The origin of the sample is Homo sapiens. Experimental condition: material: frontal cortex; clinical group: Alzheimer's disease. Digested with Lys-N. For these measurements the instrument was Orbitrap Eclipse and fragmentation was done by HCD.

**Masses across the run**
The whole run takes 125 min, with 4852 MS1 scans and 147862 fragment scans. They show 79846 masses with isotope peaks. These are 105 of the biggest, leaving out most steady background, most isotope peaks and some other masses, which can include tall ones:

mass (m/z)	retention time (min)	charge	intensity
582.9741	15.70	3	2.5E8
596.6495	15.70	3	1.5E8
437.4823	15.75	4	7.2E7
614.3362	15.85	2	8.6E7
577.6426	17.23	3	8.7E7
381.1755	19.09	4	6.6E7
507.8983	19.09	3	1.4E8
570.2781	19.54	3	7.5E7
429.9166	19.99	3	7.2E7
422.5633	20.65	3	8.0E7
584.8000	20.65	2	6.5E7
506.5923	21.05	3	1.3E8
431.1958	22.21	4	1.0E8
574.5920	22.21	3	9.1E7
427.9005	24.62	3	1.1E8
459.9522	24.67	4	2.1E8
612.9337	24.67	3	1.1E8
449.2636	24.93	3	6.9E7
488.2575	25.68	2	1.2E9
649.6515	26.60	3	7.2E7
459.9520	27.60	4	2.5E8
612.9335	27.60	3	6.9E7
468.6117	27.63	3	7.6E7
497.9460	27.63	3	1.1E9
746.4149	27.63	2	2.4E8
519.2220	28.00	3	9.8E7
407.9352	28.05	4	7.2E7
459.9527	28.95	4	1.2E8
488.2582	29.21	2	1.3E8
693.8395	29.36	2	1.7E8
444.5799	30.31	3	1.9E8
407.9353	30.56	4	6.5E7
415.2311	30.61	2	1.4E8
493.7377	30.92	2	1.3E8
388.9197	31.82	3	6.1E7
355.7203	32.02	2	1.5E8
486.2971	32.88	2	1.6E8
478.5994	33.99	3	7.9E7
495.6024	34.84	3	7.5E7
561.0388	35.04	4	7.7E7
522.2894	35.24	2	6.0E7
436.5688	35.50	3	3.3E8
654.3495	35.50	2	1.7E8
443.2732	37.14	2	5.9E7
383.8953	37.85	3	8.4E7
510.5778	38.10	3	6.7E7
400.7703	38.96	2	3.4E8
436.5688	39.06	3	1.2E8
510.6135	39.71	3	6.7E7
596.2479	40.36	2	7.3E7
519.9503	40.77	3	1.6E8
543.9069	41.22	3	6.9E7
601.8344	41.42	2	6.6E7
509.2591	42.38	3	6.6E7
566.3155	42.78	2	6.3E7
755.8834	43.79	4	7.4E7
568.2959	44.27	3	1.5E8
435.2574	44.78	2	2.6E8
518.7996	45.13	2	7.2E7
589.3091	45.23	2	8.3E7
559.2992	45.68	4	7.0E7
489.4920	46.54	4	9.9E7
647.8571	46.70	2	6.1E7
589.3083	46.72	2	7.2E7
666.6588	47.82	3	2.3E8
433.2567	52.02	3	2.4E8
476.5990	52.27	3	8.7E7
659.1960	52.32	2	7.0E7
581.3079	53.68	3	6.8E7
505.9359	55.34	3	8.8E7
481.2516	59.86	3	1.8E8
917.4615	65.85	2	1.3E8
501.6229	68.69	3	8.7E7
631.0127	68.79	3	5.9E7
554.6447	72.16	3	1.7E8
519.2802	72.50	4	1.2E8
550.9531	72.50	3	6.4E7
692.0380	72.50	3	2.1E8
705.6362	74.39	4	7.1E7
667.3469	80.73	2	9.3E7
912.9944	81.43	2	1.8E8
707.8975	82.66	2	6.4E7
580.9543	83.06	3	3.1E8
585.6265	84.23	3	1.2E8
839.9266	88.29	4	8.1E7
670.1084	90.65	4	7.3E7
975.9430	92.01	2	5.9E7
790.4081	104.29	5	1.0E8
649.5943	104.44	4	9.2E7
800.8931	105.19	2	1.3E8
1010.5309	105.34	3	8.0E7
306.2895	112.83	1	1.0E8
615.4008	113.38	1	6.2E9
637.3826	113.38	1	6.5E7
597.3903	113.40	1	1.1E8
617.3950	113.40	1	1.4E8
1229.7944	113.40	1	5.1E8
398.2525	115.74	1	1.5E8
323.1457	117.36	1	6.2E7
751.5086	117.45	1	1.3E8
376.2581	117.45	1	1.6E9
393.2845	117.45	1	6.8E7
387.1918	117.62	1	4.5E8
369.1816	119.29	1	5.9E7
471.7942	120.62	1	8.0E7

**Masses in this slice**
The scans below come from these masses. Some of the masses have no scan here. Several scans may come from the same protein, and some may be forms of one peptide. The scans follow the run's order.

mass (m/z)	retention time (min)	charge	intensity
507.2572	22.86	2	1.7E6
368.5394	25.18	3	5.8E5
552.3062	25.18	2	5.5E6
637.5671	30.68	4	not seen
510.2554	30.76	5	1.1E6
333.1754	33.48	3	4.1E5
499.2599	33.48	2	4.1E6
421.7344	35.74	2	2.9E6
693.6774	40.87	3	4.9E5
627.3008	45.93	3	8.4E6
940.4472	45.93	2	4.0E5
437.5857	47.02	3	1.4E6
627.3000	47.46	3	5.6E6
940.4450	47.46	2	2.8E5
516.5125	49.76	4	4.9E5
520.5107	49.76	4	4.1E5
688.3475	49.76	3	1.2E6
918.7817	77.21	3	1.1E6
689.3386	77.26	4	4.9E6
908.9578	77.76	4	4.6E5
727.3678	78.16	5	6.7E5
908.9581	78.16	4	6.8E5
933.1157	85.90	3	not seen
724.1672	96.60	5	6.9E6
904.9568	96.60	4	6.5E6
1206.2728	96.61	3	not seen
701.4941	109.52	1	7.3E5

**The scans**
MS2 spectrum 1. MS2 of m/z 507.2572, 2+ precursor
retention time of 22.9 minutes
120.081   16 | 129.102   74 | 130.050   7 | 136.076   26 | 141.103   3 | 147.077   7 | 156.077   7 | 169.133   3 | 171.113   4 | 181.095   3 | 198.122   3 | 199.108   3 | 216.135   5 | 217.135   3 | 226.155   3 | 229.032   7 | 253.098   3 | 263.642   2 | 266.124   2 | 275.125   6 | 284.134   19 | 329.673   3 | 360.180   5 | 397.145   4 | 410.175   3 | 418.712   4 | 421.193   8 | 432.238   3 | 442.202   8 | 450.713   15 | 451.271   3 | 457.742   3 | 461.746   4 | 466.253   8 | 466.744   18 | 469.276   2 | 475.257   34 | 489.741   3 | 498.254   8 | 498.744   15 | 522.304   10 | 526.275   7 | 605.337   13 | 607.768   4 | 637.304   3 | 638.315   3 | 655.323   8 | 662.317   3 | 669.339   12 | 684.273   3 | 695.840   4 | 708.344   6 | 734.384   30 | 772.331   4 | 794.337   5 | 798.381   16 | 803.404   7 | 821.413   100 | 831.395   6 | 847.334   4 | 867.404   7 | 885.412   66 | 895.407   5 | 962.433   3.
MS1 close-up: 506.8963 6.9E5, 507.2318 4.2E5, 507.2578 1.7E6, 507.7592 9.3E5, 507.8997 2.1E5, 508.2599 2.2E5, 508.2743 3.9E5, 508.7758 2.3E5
Peptide call: KSEM(ox)ARYL [99%]
Protein: Neurofilament light polypeptide (NEFL, P07196)
Marked peaks:
mz,ion
821.413,y7-CH4SO
885.412,y7
475.257,parent-CH4SO^2+
734.384,y6-CH4SO
136.076,imm Y
798.381,y6
498.744,parent-NH3^2+
605.337,y5-CH4SO
669.339,y5
522.304,y4
498.254,parent-H2O^2+
867.404,y7-H2O
360.180,b6^2+
216.135,b2
199.108,b2-NH3
451.271,y3
198.122,b2-H2O

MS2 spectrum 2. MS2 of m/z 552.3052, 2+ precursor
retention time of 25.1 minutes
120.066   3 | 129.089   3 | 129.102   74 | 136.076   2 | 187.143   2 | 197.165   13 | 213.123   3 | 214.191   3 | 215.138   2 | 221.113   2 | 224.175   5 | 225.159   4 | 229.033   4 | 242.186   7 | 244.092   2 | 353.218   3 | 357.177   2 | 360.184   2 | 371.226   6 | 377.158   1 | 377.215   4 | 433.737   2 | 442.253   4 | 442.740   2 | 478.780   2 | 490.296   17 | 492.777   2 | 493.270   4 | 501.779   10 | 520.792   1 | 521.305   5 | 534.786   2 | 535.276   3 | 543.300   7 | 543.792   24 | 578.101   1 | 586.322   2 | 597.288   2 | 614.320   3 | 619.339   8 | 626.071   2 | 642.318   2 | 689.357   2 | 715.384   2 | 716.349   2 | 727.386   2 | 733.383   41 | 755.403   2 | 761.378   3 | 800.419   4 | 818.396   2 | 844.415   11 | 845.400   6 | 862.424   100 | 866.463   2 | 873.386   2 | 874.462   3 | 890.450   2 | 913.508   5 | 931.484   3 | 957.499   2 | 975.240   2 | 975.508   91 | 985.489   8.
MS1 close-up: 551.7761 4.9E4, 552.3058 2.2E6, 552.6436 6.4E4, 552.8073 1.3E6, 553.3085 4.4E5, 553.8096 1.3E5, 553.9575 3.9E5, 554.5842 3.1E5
Peptide call: KLENELRTT [99%]
Protein: Neurofilament light polypeptide (NEFL, P07196)
Marked peaks:
mz,ion
862.424,y7
975.508,y8
733.383,y6
543.792,parent-NH3^2+
490.296,y4
844.415,y7-H2O
619.339,y5
543.300,parent-H2O^2+
242.186,b2
371.226,b3
845.400,y7-NH3
224.175,b2-H2O
442.253,b7^2+
225.159,b2-NH3
377.215,y3
353.218,b3-H2O
214.191,a2
614.320,b5
120.066,y1
221.113,y2
716.349,y6-NH3
957.499,y8-H2O
492.777,b8^2+
597.288,b5-NH3
244.092,internal EN
357.177,internal LEN
866.463,b7-NH3
360.184,y3-NH3
586.322,a5
433.737,b7-NH3^2+

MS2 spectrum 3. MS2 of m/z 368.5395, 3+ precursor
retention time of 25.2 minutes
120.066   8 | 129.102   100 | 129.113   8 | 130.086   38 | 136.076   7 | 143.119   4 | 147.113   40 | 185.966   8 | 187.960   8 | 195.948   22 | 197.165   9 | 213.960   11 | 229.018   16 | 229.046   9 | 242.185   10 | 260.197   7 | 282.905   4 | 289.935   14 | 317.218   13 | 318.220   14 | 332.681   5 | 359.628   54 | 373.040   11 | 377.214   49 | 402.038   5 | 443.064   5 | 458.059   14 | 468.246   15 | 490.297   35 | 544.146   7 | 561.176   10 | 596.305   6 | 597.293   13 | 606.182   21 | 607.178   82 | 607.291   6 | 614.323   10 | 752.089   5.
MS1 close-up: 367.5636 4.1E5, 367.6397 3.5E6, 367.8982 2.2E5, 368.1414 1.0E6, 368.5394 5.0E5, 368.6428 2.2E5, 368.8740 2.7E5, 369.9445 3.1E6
Same neutral mass as scan 2, at another charge and at about the same time. Recurring here: that scan's b2, y1, y3 and y4.
Peptide call: KLENELRTT [98%]
Protein: Neurofilament light polypeptide (NEFL, P07196)
Marked peaks:
mz,ion
377.214,y3
490.297,y4
468.246,b4-NH3
597.293,b5-NH3
242.185,b2
120.066,y1
129.113,imm R
596.305,b5-H2O

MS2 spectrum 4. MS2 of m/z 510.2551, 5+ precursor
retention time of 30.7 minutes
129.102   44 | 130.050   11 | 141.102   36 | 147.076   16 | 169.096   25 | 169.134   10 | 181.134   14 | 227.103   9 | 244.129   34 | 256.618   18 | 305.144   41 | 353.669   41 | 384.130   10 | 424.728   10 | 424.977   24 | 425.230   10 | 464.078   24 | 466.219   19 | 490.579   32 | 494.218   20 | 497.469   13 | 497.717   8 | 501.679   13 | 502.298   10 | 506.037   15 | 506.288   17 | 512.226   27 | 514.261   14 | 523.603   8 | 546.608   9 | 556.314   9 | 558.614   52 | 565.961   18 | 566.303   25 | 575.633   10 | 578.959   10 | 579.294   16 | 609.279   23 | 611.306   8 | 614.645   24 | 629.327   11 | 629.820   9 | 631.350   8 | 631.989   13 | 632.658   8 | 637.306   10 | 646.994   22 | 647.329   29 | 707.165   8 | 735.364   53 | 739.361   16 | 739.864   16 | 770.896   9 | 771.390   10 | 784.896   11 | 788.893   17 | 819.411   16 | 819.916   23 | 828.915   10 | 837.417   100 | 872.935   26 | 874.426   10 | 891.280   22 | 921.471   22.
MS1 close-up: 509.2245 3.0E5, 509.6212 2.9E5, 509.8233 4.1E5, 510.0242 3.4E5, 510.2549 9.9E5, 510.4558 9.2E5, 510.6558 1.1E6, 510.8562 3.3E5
Peptide call: KHMDPPPAPVQDRSPSPRHPDVS [90%]
Protein: Microtubule-associated protein 1B (MAP1B, P46821)
Marked peaks:
mz,ion
837.417,y15^2+
735.364,b13^2+
558.614,y15^3+
353.669,b6^2+
305.144,b5^2+
141.102,internal PA-CO
490.579,b13^3+
647.329,y18^3+ 13C
512.226,b4
872.935,y16^2+
169.096,internal PA
614.645,y17^3+
609.279,b5
646.994,y18^3+
921.471,y17^2+
494.218,b4-H2O
256.618,b4^2+
788.893,y14^2+
739.864,y13^2+ 13C
739.361,y13^2+
828.915,y15-NH3^2+
384.130,internal HMD
874.426,b8

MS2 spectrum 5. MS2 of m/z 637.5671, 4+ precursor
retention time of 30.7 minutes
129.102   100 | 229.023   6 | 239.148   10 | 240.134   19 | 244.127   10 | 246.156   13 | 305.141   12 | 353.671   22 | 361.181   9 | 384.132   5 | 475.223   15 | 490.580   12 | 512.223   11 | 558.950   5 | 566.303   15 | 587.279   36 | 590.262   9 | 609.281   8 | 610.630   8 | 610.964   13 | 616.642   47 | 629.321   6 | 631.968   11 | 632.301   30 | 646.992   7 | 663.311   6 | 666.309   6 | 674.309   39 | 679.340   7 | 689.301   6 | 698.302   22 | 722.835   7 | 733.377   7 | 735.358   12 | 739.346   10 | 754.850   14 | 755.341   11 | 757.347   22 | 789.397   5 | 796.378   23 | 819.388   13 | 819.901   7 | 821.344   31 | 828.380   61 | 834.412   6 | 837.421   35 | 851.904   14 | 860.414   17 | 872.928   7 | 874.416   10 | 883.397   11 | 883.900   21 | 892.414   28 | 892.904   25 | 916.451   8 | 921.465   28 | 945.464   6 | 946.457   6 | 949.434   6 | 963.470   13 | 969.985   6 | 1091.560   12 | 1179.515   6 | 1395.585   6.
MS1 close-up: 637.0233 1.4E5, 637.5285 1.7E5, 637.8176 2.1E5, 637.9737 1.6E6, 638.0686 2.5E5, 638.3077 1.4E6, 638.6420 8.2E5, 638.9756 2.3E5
The same neutral mass as scan 4, in a different charge state and at about the same time. Shared peaks include scan 4's b8, b13^2+, b13^3+, y13^2+, y15^2+, y16^2+, y17^2+ and y18^3+.
Peptide call: KHMDPPPAPVQDRSPSPRHPDVS [90%]
Protein: Microtubule-associated protein 1B (MAP1B, P46821)
Marked peaks:
mz,ion
837.421,y15^2+
921.465,y17^2+
353.671,b6^2+
305.141,b5^2+
490.580,b13^3+
735.358,b13^2+
512.223,b4
739.346,y13^2+
874.416,b8
609.281,b5
679.340,y19^3+
872.928,y16^2+
646.992,y18^3+
666.309,y12-H2O^2+
969.985,y18^2+
689.301,b6-NH3
789.397,y7-H2O
Probably co-isolated: KQFLSETEKM(ox)SPEDRA/3 at m/z 637.97, with y2 246.156, y3 361.181, y6 674.309, b6 733.377, y7 821.344, y8 949.434, b8 963.470, b9 1091.560, y10 1179.515, y12 1395.585

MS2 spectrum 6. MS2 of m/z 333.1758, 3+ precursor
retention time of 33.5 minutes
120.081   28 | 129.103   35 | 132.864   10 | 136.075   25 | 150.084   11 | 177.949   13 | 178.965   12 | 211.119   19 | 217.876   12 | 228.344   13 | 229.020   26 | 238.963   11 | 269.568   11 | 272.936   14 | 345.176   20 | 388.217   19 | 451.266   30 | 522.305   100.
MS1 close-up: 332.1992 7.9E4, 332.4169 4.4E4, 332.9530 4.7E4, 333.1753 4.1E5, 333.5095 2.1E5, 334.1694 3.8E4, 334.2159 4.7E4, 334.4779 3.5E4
Peptide call: KSEMARYL [90%]
Protein: Neurofilament light polypeptide (NEFL, P07196)
Marked peaks:
mz,ion
522.305,y4
451.266,y3
136.075,imm Y
345.176,b3

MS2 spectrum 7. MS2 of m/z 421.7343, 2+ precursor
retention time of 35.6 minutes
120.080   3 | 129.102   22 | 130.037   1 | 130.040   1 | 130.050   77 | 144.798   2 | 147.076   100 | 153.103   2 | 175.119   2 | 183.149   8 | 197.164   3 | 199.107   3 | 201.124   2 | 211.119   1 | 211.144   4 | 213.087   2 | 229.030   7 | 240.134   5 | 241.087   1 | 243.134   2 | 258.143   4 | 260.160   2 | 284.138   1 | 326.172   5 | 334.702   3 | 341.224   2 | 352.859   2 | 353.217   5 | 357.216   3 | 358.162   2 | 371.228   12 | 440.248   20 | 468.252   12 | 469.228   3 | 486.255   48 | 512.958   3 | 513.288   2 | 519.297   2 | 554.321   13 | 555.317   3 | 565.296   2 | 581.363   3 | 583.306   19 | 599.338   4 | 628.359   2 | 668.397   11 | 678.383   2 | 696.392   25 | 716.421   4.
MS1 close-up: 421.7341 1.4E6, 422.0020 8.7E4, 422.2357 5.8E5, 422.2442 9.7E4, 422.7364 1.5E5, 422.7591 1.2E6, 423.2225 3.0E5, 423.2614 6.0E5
Peptide call: KELDPIQ [99%]
Protein: ATP synthase peripheral stalk subunit F6, mitochondrial (ATP5PF, P18859)
Marked peaks:
mz,ion
147.076,y1
130.050,y1-NH3
486.255,b4
696.392,b6
583.306,b5
371.228,b3
668.397,a6
183.149,internal PI-CO
353.217,b3-H2O
240.134,b2-H2O
326.172,internal LDP
258.143,b2
211.144,internal PI
469.228,b4-NH3
357.216,y3
555.317,a5
565.296,b5-H2O
213.087,internal DP
678.383,b6-H2O
358.162,internal ELD
260.160,y2
243.134,y2-NH3

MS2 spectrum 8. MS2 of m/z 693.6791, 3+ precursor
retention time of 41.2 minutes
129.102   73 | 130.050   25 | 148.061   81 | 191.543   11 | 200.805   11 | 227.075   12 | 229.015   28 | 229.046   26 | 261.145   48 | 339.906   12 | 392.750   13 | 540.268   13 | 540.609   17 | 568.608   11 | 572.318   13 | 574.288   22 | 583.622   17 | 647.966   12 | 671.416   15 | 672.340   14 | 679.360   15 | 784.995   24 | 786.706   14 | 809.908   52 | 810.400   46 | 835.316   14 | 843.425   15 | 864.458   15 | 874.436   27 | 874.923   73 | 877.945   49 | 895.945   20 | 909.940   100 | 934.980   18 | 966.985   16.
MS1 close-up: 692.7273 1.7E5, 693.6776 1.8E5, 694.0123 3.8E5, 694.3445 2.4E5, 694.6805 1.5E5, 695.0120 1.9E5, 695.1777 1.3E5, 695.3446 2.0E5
Peptide call: KAKTLEIEAC(cam)RGM(ox)NEALE [90%]
Protein: Neurofilament light polypeptide (NEFL, P07196)
Marked peaks:
mz,ion
909.940,b16^2+
148.061,y1
809.908,b14^2+
261.145,y2
874.436,b15^2+
130.050,y1-H2O
671.416,b6
679.360,b12^2+
392.750,b7^2+

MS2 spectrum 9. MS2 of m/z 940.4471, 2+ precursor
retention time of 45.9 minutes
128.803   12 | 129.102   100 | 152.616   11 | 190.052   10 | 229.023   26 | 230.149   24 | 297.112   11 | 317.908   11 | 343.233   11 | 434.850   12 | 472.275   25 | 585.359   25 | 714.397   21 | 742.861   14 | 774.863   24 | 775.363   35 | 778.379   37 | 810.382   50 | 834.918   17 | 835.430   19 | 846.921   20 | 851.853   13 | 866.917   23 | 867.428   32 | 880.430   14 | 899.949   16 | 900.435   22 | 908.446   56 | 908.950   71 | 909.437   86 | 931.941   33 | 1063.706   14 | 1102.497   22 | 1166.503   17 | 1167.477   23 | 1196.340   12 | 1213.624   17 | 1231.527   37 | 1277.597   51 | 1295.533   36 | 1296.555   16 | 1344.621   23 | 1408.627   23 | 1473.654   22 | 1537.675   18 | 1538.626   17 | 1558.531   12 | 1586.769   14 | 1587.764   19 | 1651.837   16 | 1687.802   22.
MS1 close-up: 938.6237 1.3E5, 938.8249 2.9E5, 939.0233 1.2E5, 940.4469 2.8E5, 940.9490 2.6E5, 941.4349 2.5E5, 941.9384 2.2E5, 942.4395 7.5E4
Compared with scan 8, the neutral mass is about 199.14 Da lighter. Shifted by that mass, divided by the ion's charge: scan 8's b6 to 472.275 (b4 here), b15^2+ to 774.863 (b13^2+ here), b16^2+ to 810.382 (b14^2+ here).
Peptide call: KTLEIEAC(cam)RGM(ox)NEALE [99%]
Protein: Neurofilament light polypeptide (NEFL, P07196)
Marked peaks:
mz,ion
908.950,parent-CH4SO^2+ 13C
908.446,parent-CH4SO^2+
810.382,b14^2+
1231.527,y11-CH4SO
1295.533,y11
775.363,b13^2+ 13C
931.941,parent-NH3^2+
472.275,b4
585.359,b5
774.863,b13^2+
230.149,b2
866.917,b15^2+
1408.627,y12
1344.621,y12-CH4SO
1102.497,y10-CH4SO
1473.654,y13-CH4SO
1687.802,y15-CH4SO
714.397,b6
1537.675,y13
1166.503,y10
343.233,b3

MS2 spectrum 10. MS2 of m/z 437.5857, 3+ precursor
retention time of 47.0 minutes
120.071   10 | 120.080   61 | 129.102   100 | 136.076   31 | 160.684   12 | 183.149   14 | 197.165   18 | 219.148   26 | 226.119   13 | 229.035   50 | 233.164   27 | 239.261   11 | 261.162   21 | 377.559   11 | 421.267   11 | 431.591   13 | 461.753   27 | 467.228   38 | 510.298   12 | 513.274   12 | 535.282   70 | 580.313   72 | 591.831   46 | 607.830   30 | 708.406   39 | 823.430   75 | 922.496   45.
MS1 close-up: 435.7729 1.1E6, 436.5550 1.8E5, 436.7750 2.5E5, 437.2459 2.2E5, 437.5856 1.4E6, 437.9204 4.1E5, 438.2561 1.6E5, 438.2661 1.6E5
Peptide call: KLFVDKIREY [99%]
Protein: ATP synthase peripheral stalk subunit F6, mitochondrial (ATP5PF, P18859)
Marked peaks:
mz,ion
823.430,y6
580.313,y4
535.282,y8^2+
120.080,imm F
591.831,y9^2+
922.496,y7
708.406,y5
467.228,y3
136.076,imm Y
233.164,internal LF-CO
461.753,y7^2+
261.162,internal LF
431.591,parent-H2O^3+

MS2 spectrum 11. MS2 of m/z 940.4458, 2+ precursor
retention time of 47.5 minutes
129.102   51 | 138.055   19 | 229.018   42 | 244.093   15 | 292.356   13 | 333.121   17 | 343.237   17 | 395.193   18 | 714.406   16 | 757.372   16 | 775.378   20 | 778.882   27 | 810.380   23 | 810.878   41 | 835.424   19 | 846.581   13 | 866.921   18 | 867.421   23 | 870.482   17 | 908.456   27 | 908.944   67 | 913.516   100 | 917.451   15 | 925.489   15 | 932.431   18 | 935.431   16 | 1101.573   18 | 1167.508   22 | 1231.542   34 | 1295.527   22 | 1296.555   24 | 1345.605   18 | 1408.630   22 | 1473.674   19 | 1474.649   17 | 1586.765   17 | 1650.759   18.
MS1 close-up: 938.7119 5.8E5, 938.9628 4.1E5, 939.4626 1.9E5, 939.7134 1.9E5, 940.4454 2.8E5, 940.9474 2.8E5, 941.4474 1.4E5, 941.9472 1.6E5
Same precursor as scan 9, but 2 min later. Shared peaks include scan 9's b3, b6, b14^2+, b15^2+, y11 and y12.
Peptide call: KTLEIEAC(cam)RGM(ox)NEALE [99%]
Protein: Neurofilament light polypeptide (NEFL, P07196)
Marked peaks:
mz,ion
810.878,b14^2+ 13C
1231.542,y11-CH4SO
908.456,parent-CH4SO^2+
867.421,b15^2+ 13C
810.380,b14^2+
1295.527,y11
1408.630,y12
1473.674,y13-CH4SO
1101.573,b9
866.921,b15^2+
1650.759,y14
343.237,b3
714.406,b6
935.431,y8

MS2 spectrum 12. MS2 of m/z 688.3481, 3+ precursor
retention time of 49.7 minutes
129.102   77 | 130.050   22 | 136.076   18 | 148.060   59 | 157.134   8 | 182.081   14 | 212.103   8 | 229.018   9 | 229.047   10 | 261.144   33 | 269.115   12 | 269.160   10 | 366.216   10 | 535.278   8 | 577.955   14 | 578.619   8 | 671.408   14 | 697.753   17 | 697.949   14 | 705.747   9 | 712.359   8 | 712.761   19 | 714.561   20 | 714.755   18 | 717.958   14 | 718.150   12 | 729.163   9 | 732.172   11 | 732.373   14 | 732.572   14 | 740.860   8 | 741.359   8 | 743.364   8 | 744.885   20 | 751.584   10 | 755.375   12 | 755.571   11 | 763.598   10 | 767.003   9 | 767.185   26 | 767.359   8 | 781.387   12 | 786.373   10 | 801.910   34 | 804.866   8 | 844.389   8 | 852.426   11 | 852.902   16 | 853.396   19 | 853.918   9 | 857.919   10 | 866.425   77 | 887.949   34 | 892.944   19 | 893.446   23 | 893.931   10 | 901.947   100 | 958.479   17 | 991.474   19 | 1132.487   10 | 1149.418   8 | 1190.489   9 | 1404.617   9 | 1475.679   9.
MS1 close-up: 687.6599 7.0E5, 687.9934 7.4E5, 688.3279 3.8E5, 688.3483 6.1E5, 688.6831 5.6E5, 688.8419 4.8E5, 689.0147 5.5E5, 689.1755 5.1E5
Relative to scan 8, the neutral mass is about 15.99 Da lighter. Shared peaks include scan 8's b6, y1 and y2. Moved by the same mass, divided by the ion's charge: that scan's b14^2+ to 801.910, b15^2+ to 866.425, b16^2+ to 901.947.
Peptide call: KAKTLEIEAC(cam)RGMNEALE [90%]
Protein: Neurofilament light polypeptide (NEFL, P07196)
Marked peaks:
mz,ion
901.947,b16^2+
866.425,b15^2+
148.060,y1
801.910,b14^2+
261.144,y2
893.446,b16-H2O^2+ 13C
130.050,y1-H2O
744.885,b13^2+
892.944,b16-H2O^2+
671.408,b6
1132.487,y10-H2O
857.919,b15-NH3^2+

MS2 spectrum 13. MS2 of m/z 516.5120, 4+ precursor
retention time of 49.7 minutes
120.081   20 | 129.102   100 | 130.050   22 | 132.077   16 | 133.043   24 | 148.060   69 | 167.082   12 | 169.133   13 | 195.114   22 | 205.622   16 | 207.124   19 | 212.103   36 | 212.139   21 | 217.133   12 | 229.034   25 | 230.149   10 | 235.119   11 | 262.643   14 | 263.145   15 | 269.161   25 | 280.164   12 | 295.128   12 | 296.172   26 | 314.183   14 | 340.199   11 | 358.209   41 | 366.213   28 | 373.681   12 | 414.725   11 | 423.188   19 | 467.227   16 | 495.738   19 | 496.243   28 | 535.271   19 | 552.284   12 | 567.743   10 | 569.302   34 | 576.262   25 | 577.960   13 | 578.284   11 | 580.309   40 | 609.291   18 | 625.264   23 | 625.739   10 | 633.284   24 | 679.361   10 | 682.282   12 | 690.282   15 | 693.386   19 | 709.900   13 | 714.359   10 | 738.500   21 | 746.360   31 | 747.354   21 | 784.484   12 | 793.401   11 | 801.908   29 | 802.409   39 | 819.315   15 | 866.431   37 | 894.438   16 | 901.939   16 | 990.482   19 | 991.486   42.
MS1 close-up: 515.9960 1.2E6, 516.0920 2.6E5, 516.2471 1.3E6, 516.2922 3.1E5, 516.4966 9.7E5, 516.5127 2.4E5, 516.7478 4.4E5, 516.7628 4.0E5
Same neutral mass as scan 12, at another charge and at about the same time. The peaks in common include scan 12's b14^2+, b15^2+, b16^2+ and y1.
Peptide call: KAKTLEIEAC(cam)RGMNEALE [90%]
Protein: Neurofilament light polypeptide (NEFL, P07196)
Marked peaks:
mz,ion
148.060,y1
802.409,b14^2+ 13C
866.431,b15^2+
801.908,b14^2+
133.043,imm C(cam)
130.050,y1-H2O
901.939,b16^2+
577.960,b15^3+
784.484,b7
793.401,b14-NH3^2+
679.361,b12^2+
Probably co-isolated: KTQPNLDNC(cam)PFHDQPHL/4 at m/z 516.00, with b2 230.149, y2 269.161, b3 358.209, y3 366.213, b5 569.302, y6 746.360, y8 990.482

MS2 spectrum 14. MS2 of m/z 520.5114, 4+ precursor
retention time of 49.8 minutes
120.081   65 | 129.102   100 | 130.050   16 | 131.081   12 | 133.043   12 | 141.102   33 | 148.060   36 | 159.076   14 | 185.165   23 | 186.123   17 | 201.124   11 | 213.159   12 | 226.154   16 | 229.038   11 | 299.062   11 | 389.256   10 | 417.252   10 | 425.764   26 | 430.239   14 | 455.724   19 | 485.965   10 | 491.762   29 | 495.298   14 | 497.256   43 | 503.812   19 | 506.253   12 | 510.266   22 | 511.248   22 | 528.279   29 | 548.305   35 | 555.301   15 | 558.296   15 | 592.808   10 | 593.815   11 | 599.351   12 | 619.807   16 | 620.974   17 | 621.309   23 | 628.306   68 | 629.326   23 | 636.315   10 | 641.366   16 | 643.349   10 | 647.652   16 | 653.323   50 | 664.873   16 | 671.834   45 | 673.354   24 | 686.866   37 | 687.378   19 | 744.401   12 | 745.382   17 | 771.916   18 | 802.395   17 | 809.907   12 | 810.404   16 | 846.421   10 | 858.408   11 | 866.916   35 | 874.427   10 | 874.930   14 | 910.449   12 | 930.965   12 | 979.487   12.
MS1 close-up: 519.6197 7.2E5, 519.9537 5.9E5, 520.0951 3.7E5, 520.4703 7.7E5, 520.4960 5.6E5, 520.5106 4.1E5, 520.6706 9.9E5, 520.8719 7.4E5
The same neutral mass as scan 8, at another charge, but 9 min later. The peaks in common include scan 8's b14^2+, b15^2+ and y1.
Peptide call: KAKTLEIEAC(cam)RGM(ox)NEALE [60%] / something unlisted [40%]
Protein: Neurofilament light polypeptide (NEFL, P07196), if the peptide is right
Marked peaks:
mz,ion
148.060,y1
810.404,b14^2+ 13C
130.050,y1-H2O
874.930,b15^2+ 13C
809.907,b14^2+
133.043,imm C(cam)
874.427,b15^2+

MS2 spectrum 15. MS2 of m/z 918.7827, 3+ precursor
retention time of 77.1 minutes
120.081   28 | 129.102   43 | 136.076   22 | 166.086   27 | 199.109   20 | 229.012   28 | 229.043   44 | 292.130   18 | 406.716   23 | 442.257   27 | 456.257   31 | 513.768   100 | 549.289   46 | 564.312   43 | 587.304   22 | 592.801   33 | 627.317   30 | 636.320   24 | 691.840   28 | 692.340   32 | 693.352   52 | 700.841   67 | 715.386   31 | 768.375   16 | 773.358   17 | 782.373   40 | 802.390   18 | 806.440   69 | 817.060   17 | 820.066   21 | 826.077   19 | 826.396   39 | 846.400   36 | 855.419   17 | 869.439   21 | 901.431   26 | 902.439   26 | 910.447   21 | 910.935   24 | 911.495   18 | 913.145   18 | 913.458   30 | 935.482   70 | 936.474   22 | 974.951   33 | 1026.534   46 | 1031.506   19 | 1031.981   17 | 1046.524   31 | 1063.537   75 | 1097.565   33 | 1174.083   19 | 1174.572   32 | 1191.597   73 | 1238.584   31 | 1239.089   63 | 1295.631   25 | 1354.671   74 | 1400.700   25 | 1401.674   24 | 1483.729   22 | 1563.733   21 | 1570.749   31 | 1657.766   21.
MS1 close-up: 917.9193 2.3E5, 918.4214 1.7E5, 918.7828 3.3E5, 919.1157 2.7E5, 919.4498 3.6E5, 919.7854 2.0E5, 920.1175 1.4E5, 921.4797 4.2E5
Peptide call: KRQTSGGPVDASSEYQQELERELF [99%]
Protein: ATP synthase peripheral stalk subunit F6, mitochondrial (ATP5PF, P18859)
Marked peaks:
mz,ion
513.768,b10^2+
1063.537,y8
1354.671,y10
1191.597,y9
935.482,y7
806.440,y6
700.841,b14^2+
1239.089,b22^2+ 13C
693.352,y5
549.289,b11^2+
1026.534,b10
564.312,y4
782.373,b15^2+
846.400,b16^2+
1097.565,b11
592.801,b12^2+
974.951,b18^2+
1174.572,y9-NH3
692.340,b14-NH3^2+
1238.584,b22^2+
1570.749,y12
1046.524,y8-NH3
715.386,b7
456.257,b9^2+
627.317,b13-H2O^2+
691.840,b14-H2O^2+
120.081,imm F
166.086,y1
901.431,b17-H2O^2+
1400.700,b14
636.320,b13^2+
406.716,b8^2+
136.076,imm Y
1483.729,y11
587.304,y9-H2O^2+
1563.733,b15
910.447,b17^2+
1657.766,y13
1174.083,b21^2+
1031.506,b19^2+
911.495,b9
292.130,internal YQ
773.358,b15-H2O^2+

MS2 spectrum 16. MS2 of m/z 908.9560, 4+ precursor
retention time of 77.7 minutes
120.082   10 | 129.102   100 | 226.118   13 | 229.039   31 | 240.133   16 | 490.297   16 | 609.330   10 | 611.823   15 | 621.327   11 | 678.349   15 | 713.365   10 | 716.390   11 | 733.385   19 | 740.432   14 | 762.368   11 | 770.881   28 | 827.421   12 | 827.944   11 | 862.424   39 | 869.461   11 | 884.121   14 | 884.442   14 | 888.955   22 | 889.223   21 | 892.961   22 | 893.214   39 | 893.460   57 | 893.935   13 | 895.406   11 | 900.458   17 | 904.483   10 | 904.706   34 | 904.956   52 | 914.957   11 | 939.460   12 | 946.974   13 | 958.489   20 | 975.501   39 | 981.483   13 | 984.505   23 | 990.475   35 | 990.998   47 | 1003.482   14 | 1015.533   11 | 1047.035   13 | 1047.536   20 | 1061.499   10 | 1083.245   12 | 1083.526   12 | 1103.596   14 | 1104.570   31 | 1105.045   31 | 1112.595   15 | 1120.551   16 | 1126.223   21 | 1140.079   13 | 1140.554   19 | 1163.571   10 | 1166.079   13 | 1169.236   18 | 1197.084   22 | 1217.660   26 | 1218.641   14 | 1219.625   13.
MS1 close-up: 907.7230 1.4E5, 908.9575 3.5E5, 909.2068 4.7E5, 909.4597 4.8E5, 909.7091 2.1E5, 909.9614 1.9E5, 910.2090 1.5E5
Against scan 2, this peptide measures about 2529.20 Da heavier. Recurring here: scan 2's y4, y6, y7 and y8.
Peptide call: KQLQELEDKQNADISAM(ox)QDTINKLENELRTT [99%]
Protein: Neurofilament light polypeptide (NEFL, P07196)
Marked peaks:
mz,ion
893.460,parent-CH4SO^4+ 13C2
904.956,parent-NH3^4+ 13C
893.214,parent-CH4SO^4+ 13C
975.501,y8
862.424,y7
990.475,y17^2+
904.706,parent-NH3^4+
770.881,b13^2+
1217.660,y10
984.505,b8
1197.084,y21^2+
892.961,parent-CH4SO^4+
1126.223,y29^3+
1047.536,y18^2+ 13C
958.489,y8-NH3
733.385,y6
240.133,b2-NH3
490.297,y4
611.823,b10-H2O^2+
1112.595,b9
740.432,b6
1103.596,y9
981.483,y17-H2O^2+
1140.079,y20^2+
1047.035,y18^2+
946.974,y16^2+
827.421,b14^2+
869.461,b7
716.390,y12^2+
762.368,b13-NH3^2+
713.365,b12^2+
609.330,y10^2+

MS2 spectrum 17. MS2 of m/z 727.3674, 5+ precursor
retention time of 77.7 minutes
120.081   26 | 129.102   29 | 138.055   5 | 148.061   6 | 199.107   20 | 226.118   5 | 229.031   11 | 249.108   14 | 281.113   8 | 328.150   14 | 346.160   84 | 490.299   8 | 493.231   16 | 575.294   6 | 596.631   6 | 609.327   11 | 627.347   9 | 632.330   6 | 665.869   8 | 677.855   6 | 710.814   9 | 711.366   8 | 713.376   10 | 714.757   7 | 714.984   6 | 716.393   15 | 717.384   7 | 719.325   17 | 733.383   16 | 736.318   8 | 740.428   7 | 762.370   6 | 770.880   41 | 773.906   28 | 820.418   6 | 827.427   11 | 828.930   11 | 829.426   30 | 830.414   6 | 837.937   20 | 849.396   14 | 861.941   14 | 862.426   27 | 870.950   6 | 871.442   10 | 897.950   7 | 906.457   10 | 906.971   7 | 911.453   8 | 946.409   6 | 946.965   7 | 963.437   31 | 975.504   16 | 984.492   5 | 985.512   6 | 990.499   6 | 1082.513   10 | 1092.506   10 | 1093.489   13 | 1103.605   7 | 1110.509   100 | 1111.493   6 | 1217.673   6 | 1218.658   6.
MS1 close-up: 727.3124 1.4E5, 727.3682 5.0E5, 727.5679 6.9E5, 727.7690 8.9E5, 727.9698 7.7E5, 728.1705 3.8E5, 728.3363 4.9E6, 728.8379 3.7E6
The same neutral mass as scan 16, in a different charge state and at about the same time. Recurring here: that scan's y4, y6, y7, y8, y9, y10^2+, y12^2+ and y16^2+.
Peptide call: KQLQELEDKQNADISAM(ox)QDTINKLENELRTT [99%]
Protein: Neurofilament light polypeptide (NEFL, P07196)
Marked peaks:
mz,ion
770.880,b13^2+
829.426,y14-NH3^2+
773.906,y13^2+
862.426,y7
120.081,b2-H2O^2+
837.937,y14^2+
975.504,y8
733.383,y6
716.393,y12^2+
861.941,b15-H2O^2+
609.327,y10^2+
828.930,y14-H2O^2+
827.427,b14^2+
1092.506,b19-H2O^2+
906.457,b16^2+
713.376,b12^2+
627.347,b5
490.299,y4
911.453,y15^2+
665.869,y11^2+
740.428,b6
946.965,y16^2+
897.950,b16-NH3^2+
1103.605,y9
870.950,b15^2+
990.499,y17^2+
677.855,b11^2+
762.370,b13-NH3^2+
984.492,b8
Probably co-isolated: KFDTDELNFPTE/2 at m/z 728.34, with y1 148.061, y2 249.108, y3 346.160, y4 493.231, b6 736.318, b7 849.396, b8 963.437, b9 1110.509

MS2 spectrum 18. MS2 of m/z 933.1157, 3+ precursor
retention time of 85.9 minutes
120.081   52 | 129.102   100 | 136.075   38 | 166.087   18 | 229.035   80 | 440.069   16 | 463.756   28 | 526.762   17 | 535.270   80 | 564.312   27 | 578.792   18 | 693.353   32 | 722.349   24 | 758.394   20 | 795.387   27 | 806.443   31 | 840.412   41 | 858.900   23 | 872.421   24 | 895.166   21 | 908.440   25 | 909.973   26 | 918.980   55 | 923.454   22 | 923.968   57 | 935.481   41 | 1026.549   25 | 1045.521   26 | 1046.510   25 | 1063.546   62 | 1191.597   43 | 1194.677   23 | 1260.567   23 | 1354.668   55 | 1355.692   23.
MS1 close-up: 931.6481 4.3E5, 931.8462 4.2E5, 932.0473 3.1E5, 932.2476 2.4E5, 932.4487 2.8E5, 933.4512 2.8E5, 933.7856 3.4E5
Peptide call: (carb)-KRQTSGGPVDASSEYQQELERELF [25%] / something unlisted [75%]
Protein: ATP synthase peripheral stalk subunit F6, mitochondrial (ATP5PF, P18859), if the peptide is right
Marked peaks:
mz,ion
535.270,b10^2+
1063.546,y8
1354.668,y10
120.081,imm F
1191.597,y9
935.481,y7
136.075,imm Y
693.353,y5
806.443,y6
564.312,y4
1045.521,y8-H2O
1046.510,y8-NH3
722.349,b14^2+
858.900,b16-H2O^2+
758.394,b7
166.087,y1
526.762,b10-NH3^2+

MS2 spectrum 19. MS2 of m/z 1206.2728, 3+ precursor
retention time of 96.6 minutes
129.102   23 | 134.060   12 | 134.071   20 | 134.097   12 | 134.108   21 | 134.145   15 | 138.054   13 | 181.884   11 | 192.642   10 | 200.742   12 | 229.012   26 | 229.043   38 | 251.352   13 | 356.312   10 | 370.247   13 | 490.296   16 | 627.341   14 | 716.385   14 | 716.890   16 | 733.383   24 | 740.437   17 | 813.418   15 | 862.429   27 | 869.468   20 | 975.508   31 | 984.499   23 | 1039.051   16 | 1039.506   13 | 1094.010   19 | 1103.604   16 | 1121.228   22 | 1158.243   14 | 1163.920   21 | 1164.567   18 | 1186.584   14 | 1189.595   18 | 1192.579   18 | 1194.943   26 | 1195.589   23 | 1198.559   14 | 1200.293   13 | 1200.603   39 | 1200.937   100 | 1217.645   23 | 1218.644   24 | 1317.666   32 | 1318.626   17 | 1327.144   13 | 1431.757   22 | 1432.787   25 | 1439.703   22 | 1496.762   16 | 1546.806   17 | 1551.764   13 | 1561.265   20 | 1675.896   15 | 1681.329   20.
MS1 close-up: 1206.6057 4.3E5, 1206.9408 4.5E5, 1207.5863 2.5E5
Compared with scan 16, this peptide measures about 16.00 Da lighter. Recurring here: that scan's b8, y4, y6, y7, y8, y9, y10 and y12^2+. Moved by the same mass, divided by the ion's charge: that scan's y18^2+ to 1039.051.
Peptide call: KQLQELEDKQNADISAMQDTINKLENELRTT [90%]
Protein: Neurofilament light polypeptide (NEFL, P07196)
Marked peaks:
mz,ion
1200.603,b21^2+
975.508,y8
862.429,y7
1218.644,y10 13C
733.383,y6
1217.645,y10
984.499,b8
1431.757,y12
869.468,b7
1546.806,y13
740.437,b6
1039.051,y18^2+
716.890,y12^2+ 13C
1103.604,y9
490.296,y4
627.341,b5
716.385,y12^2+
1551.764,y27-NH3^2+
1200.293,parent-H2O^3+
370.247,b3

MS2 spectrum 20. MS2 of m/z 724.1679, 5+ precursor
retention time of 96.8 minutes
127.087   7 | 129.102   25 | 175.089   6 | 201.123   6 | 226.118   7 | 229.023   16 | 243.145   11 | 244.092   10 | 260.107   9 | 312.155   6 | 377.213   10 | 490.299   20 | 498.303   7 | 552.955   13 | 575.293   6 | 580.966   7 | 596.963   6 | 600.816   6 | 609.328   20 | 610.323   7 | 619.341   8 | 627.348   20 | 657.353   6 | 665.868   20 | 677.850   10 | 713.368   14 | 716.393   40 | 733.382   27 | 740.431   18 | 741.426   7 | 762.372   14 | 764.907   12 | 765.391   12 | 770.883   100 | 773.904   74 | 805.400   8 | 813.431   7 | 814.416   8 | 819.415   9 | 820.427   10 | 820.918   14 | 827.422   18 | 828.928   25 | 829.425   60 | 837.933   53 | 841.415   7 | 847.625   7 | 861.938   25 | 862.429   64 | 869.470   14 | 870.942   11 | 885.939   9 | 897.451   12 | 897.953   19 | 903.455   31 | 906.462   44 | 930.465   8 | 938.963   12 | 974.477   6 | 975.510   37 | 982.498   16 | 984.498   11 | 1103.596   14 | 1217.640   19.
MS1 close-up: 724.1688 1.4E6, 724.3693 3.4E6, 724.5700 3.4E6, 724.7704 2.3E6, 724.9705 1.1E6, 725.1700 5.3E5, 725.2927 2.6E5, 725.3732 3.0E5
The same neutral mass as scan 19, at another charge and at about the same time. Recurring here: scan 19's b8, y4, y6, y7, y8, y9, y10 and y12^2+.
Peptide call: KQLQELEDKQNADISAMQDTINKLENELRTT [99%]
Protein: Neurofilament light polypeptide (NEFL, P07196)
Marked peaks:
mz,ion
770.883,b13^2+
773.904,y13^2+
862.429,y7
829.425,y14-NH3^2+
837.933,y14^2+
906.462,b16^2+
716.393,y12^2+
975.510,y8
903.455,y15^2+
733.382,y6
861.938,b15-H2O^2+
828.928,y14-H2O^2+
490.299,y4
665.868,y11^2+
609.328,y10^2+
627.348,b5
1217.640,y10
897.953,b16-NH3^2+
827.422,b14^2+
740.431,b6
982.498,y17^2+
713.368,b12^2+
1103.596,y9
762.372,b13-NH3^2+
869.470,b7
764.907,y13-H2O^2+
765.391,y13-NH3^2+
897.451,b16-H2O^2+
938.963,y16^2+
243.145,internal NK
984.498,b8
870.942,b15^2+
677.850,b11^2+
244.092,internal QD
377.213,y3
260.107,internal MQ
619.341,y5
930.465,y16-NH3^2+
580.966,b15^3+
610.323,b5-NH3
498.303,b4
201.123,internal IS
600.816,y10-NH3^2+
657.353,y11-NH3^2+

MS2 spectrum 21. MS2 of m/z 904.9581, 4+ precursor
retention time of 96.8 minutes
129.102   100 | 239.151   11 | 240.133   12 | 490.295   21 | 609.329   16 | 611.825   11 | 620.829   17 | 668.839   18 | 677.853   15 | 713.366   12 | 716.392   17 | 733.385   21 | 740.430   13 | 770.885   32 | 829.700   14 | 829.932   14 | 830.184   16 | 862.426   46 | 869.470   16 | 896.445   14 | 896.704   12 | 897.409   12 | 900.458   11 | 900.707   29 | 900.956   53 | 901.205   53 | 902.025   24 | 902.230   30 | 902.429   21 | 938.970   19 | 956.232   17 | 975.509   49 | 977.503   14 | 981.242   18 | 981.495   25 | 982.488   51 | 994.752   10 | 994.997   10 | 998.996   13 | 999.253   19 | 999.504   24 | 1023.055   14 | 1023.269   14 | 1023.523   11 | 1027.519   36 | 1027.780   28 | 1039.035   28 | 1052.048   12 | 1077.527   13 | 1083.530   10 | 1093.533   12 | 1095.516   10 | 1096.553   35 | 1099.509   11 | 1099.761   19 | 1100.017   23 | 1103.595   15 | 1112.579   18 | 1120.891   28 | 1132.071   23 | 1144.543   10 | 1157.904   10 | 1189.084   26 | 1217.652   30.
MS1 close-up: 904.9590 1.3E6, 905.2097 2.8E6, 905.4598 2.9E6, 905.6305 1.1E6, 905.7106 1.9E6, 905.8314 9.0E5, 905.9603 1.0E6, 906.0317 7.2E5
Same neutral mass as scan 20, in a different charge state and at about the same time. Shared peaks include that scan's y7, y8, y9, y10, y10^2+, y12^2+, y16^2+ and y17^2+.
Peptide call: KQLQELEDKQNADISAMQDTINKLENELRTT [99%]
Protein: Neurofilament light polypeptide (NEFL, P07196)
Marked peaks:
mz,ion
901.205,parent-NH3^4+ 13C2
900.956,parent-NH3^4+ 13C
982.488,y17^2+
975.509,y8
862.426,y7
1096.553,y19^2+
770.885,b13^2+
1217.652,y10
900.707,parent-NH3^4+
1120.891,y29^3+
1039.035,y18^2+
1189.084,y21^2+
1132.071,y20^2+
490.295,y4
733.385,y6
938.970,y16^2+
668.839,b11-H2O^2+
1112.579,b9
716.392,y12^2+
620.829,b10^2+
609.329,y10^2+
869.470,b7
1103.595,y9
677.853,b11^2+
740.430,b6
713.366,b12^2+
240.133,b2-NH3
1093.533,b19^2+
900.458,parent-H2O^4+
611.825,b10-H2O^2+
239.151,b2-H2O

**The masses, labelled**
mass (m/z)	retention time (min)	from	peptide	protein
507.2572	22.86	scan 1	KSEM(ox)ARYL	NEFL
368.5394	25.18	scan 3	KLENELRTT	NEFL
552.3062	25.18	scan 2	KLENELRTT	NEFL
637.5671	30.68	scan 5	KHMDPPPAPVQDRSPSPRHPDVS	MAP1B
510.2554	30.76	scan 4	KHMDPPPAPVQDRSPSPRHPDVS	MAP1B
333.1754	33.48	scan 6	KSEMARYL	NEFL
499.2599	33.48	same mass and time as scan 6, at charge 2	KSEMARYL	NEFL
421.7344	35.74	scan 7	KELDPIQ	ATP5PF
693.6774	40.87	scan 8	KAKTLEIEAC(cam)RGM(ox)NEALE	NEFL
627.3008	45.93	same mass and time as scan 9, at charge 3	KTLEIEAC(cam)RGM(ox)NEALE	NEFL
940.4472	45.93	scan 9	KTLEIEAC(cam)RGM(ox)NEALE	NEFL
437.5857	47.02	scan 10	KLFVDKIREY	ATP5PF
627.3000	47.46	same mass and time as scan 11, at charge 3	KTLEIEAC(cam)RGM(ox)NEALE	NEFL
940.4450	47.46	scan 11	KTLEIEAC(cam)RGM(ox)NEALE	NEFL
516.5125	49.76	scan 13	KAKTLEIEAC(cam)RGMNEALE	NEFL
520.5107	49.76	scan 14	KAKTLEIEAC(cam)RGM(ox)NEALE (uncertain)	NEFL, if the peptide is right
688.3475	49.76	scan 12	KAKTLEIEAC(cam)RGMNEALE	NEFL
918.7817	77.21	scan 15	KRQTSGGPVDASSEYQQELERELF	ATP5PF
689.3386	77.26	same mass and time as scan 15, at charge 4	KRQTSGGPVDASSEYQQELERELF	ATP5PF
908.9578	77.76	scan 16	KQLQELEDKQNADISAM(ox)QDTINKLENELRTT	NEFL
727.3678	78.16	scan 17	KQLQELEDKQNADISAM(ox)QDTINKLENELRTT	NEFL
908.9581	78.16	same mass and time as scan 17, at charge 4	KQLQELEDKQNADISAM(ox)QDTINKLENELRTT	NEFL
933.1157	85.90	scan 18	(carb)-KRQTSGGPVDASSEYQQELERELF (only a guess)	ATP5PF, if the peptide is right
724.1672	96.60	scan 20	KQLQELEDKQNADISAMQDTINKLENELRTT	NEFL
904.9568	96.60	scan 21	KQLQELEDKQNADISAMQDTINKLENELRTT	NEFL
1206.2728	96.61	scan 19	KQLQELEDKQNADISAMQDTINKLENELRTT	NEFL
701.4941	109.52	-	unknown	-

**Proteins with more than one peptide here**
- Scans 1, 2, 3, 6, 8, 9, 11, 12, 13, 16, 17, 19, 20 and 21: 5 peptides of Neurofilament light polypeptide (NEFL, P07196). These scans cover residues 313-369 of its 543 residues. Scan 14 may belong here too.
- Scans 7, 10 and 15: 3 peptides of ATP synthase peripheral stalk subunit F6, mitochondrial (ATP5PF, P18859). These scans cover residues 34-50 and 53-76 of its 108 residues. Scan 18 may belong here too.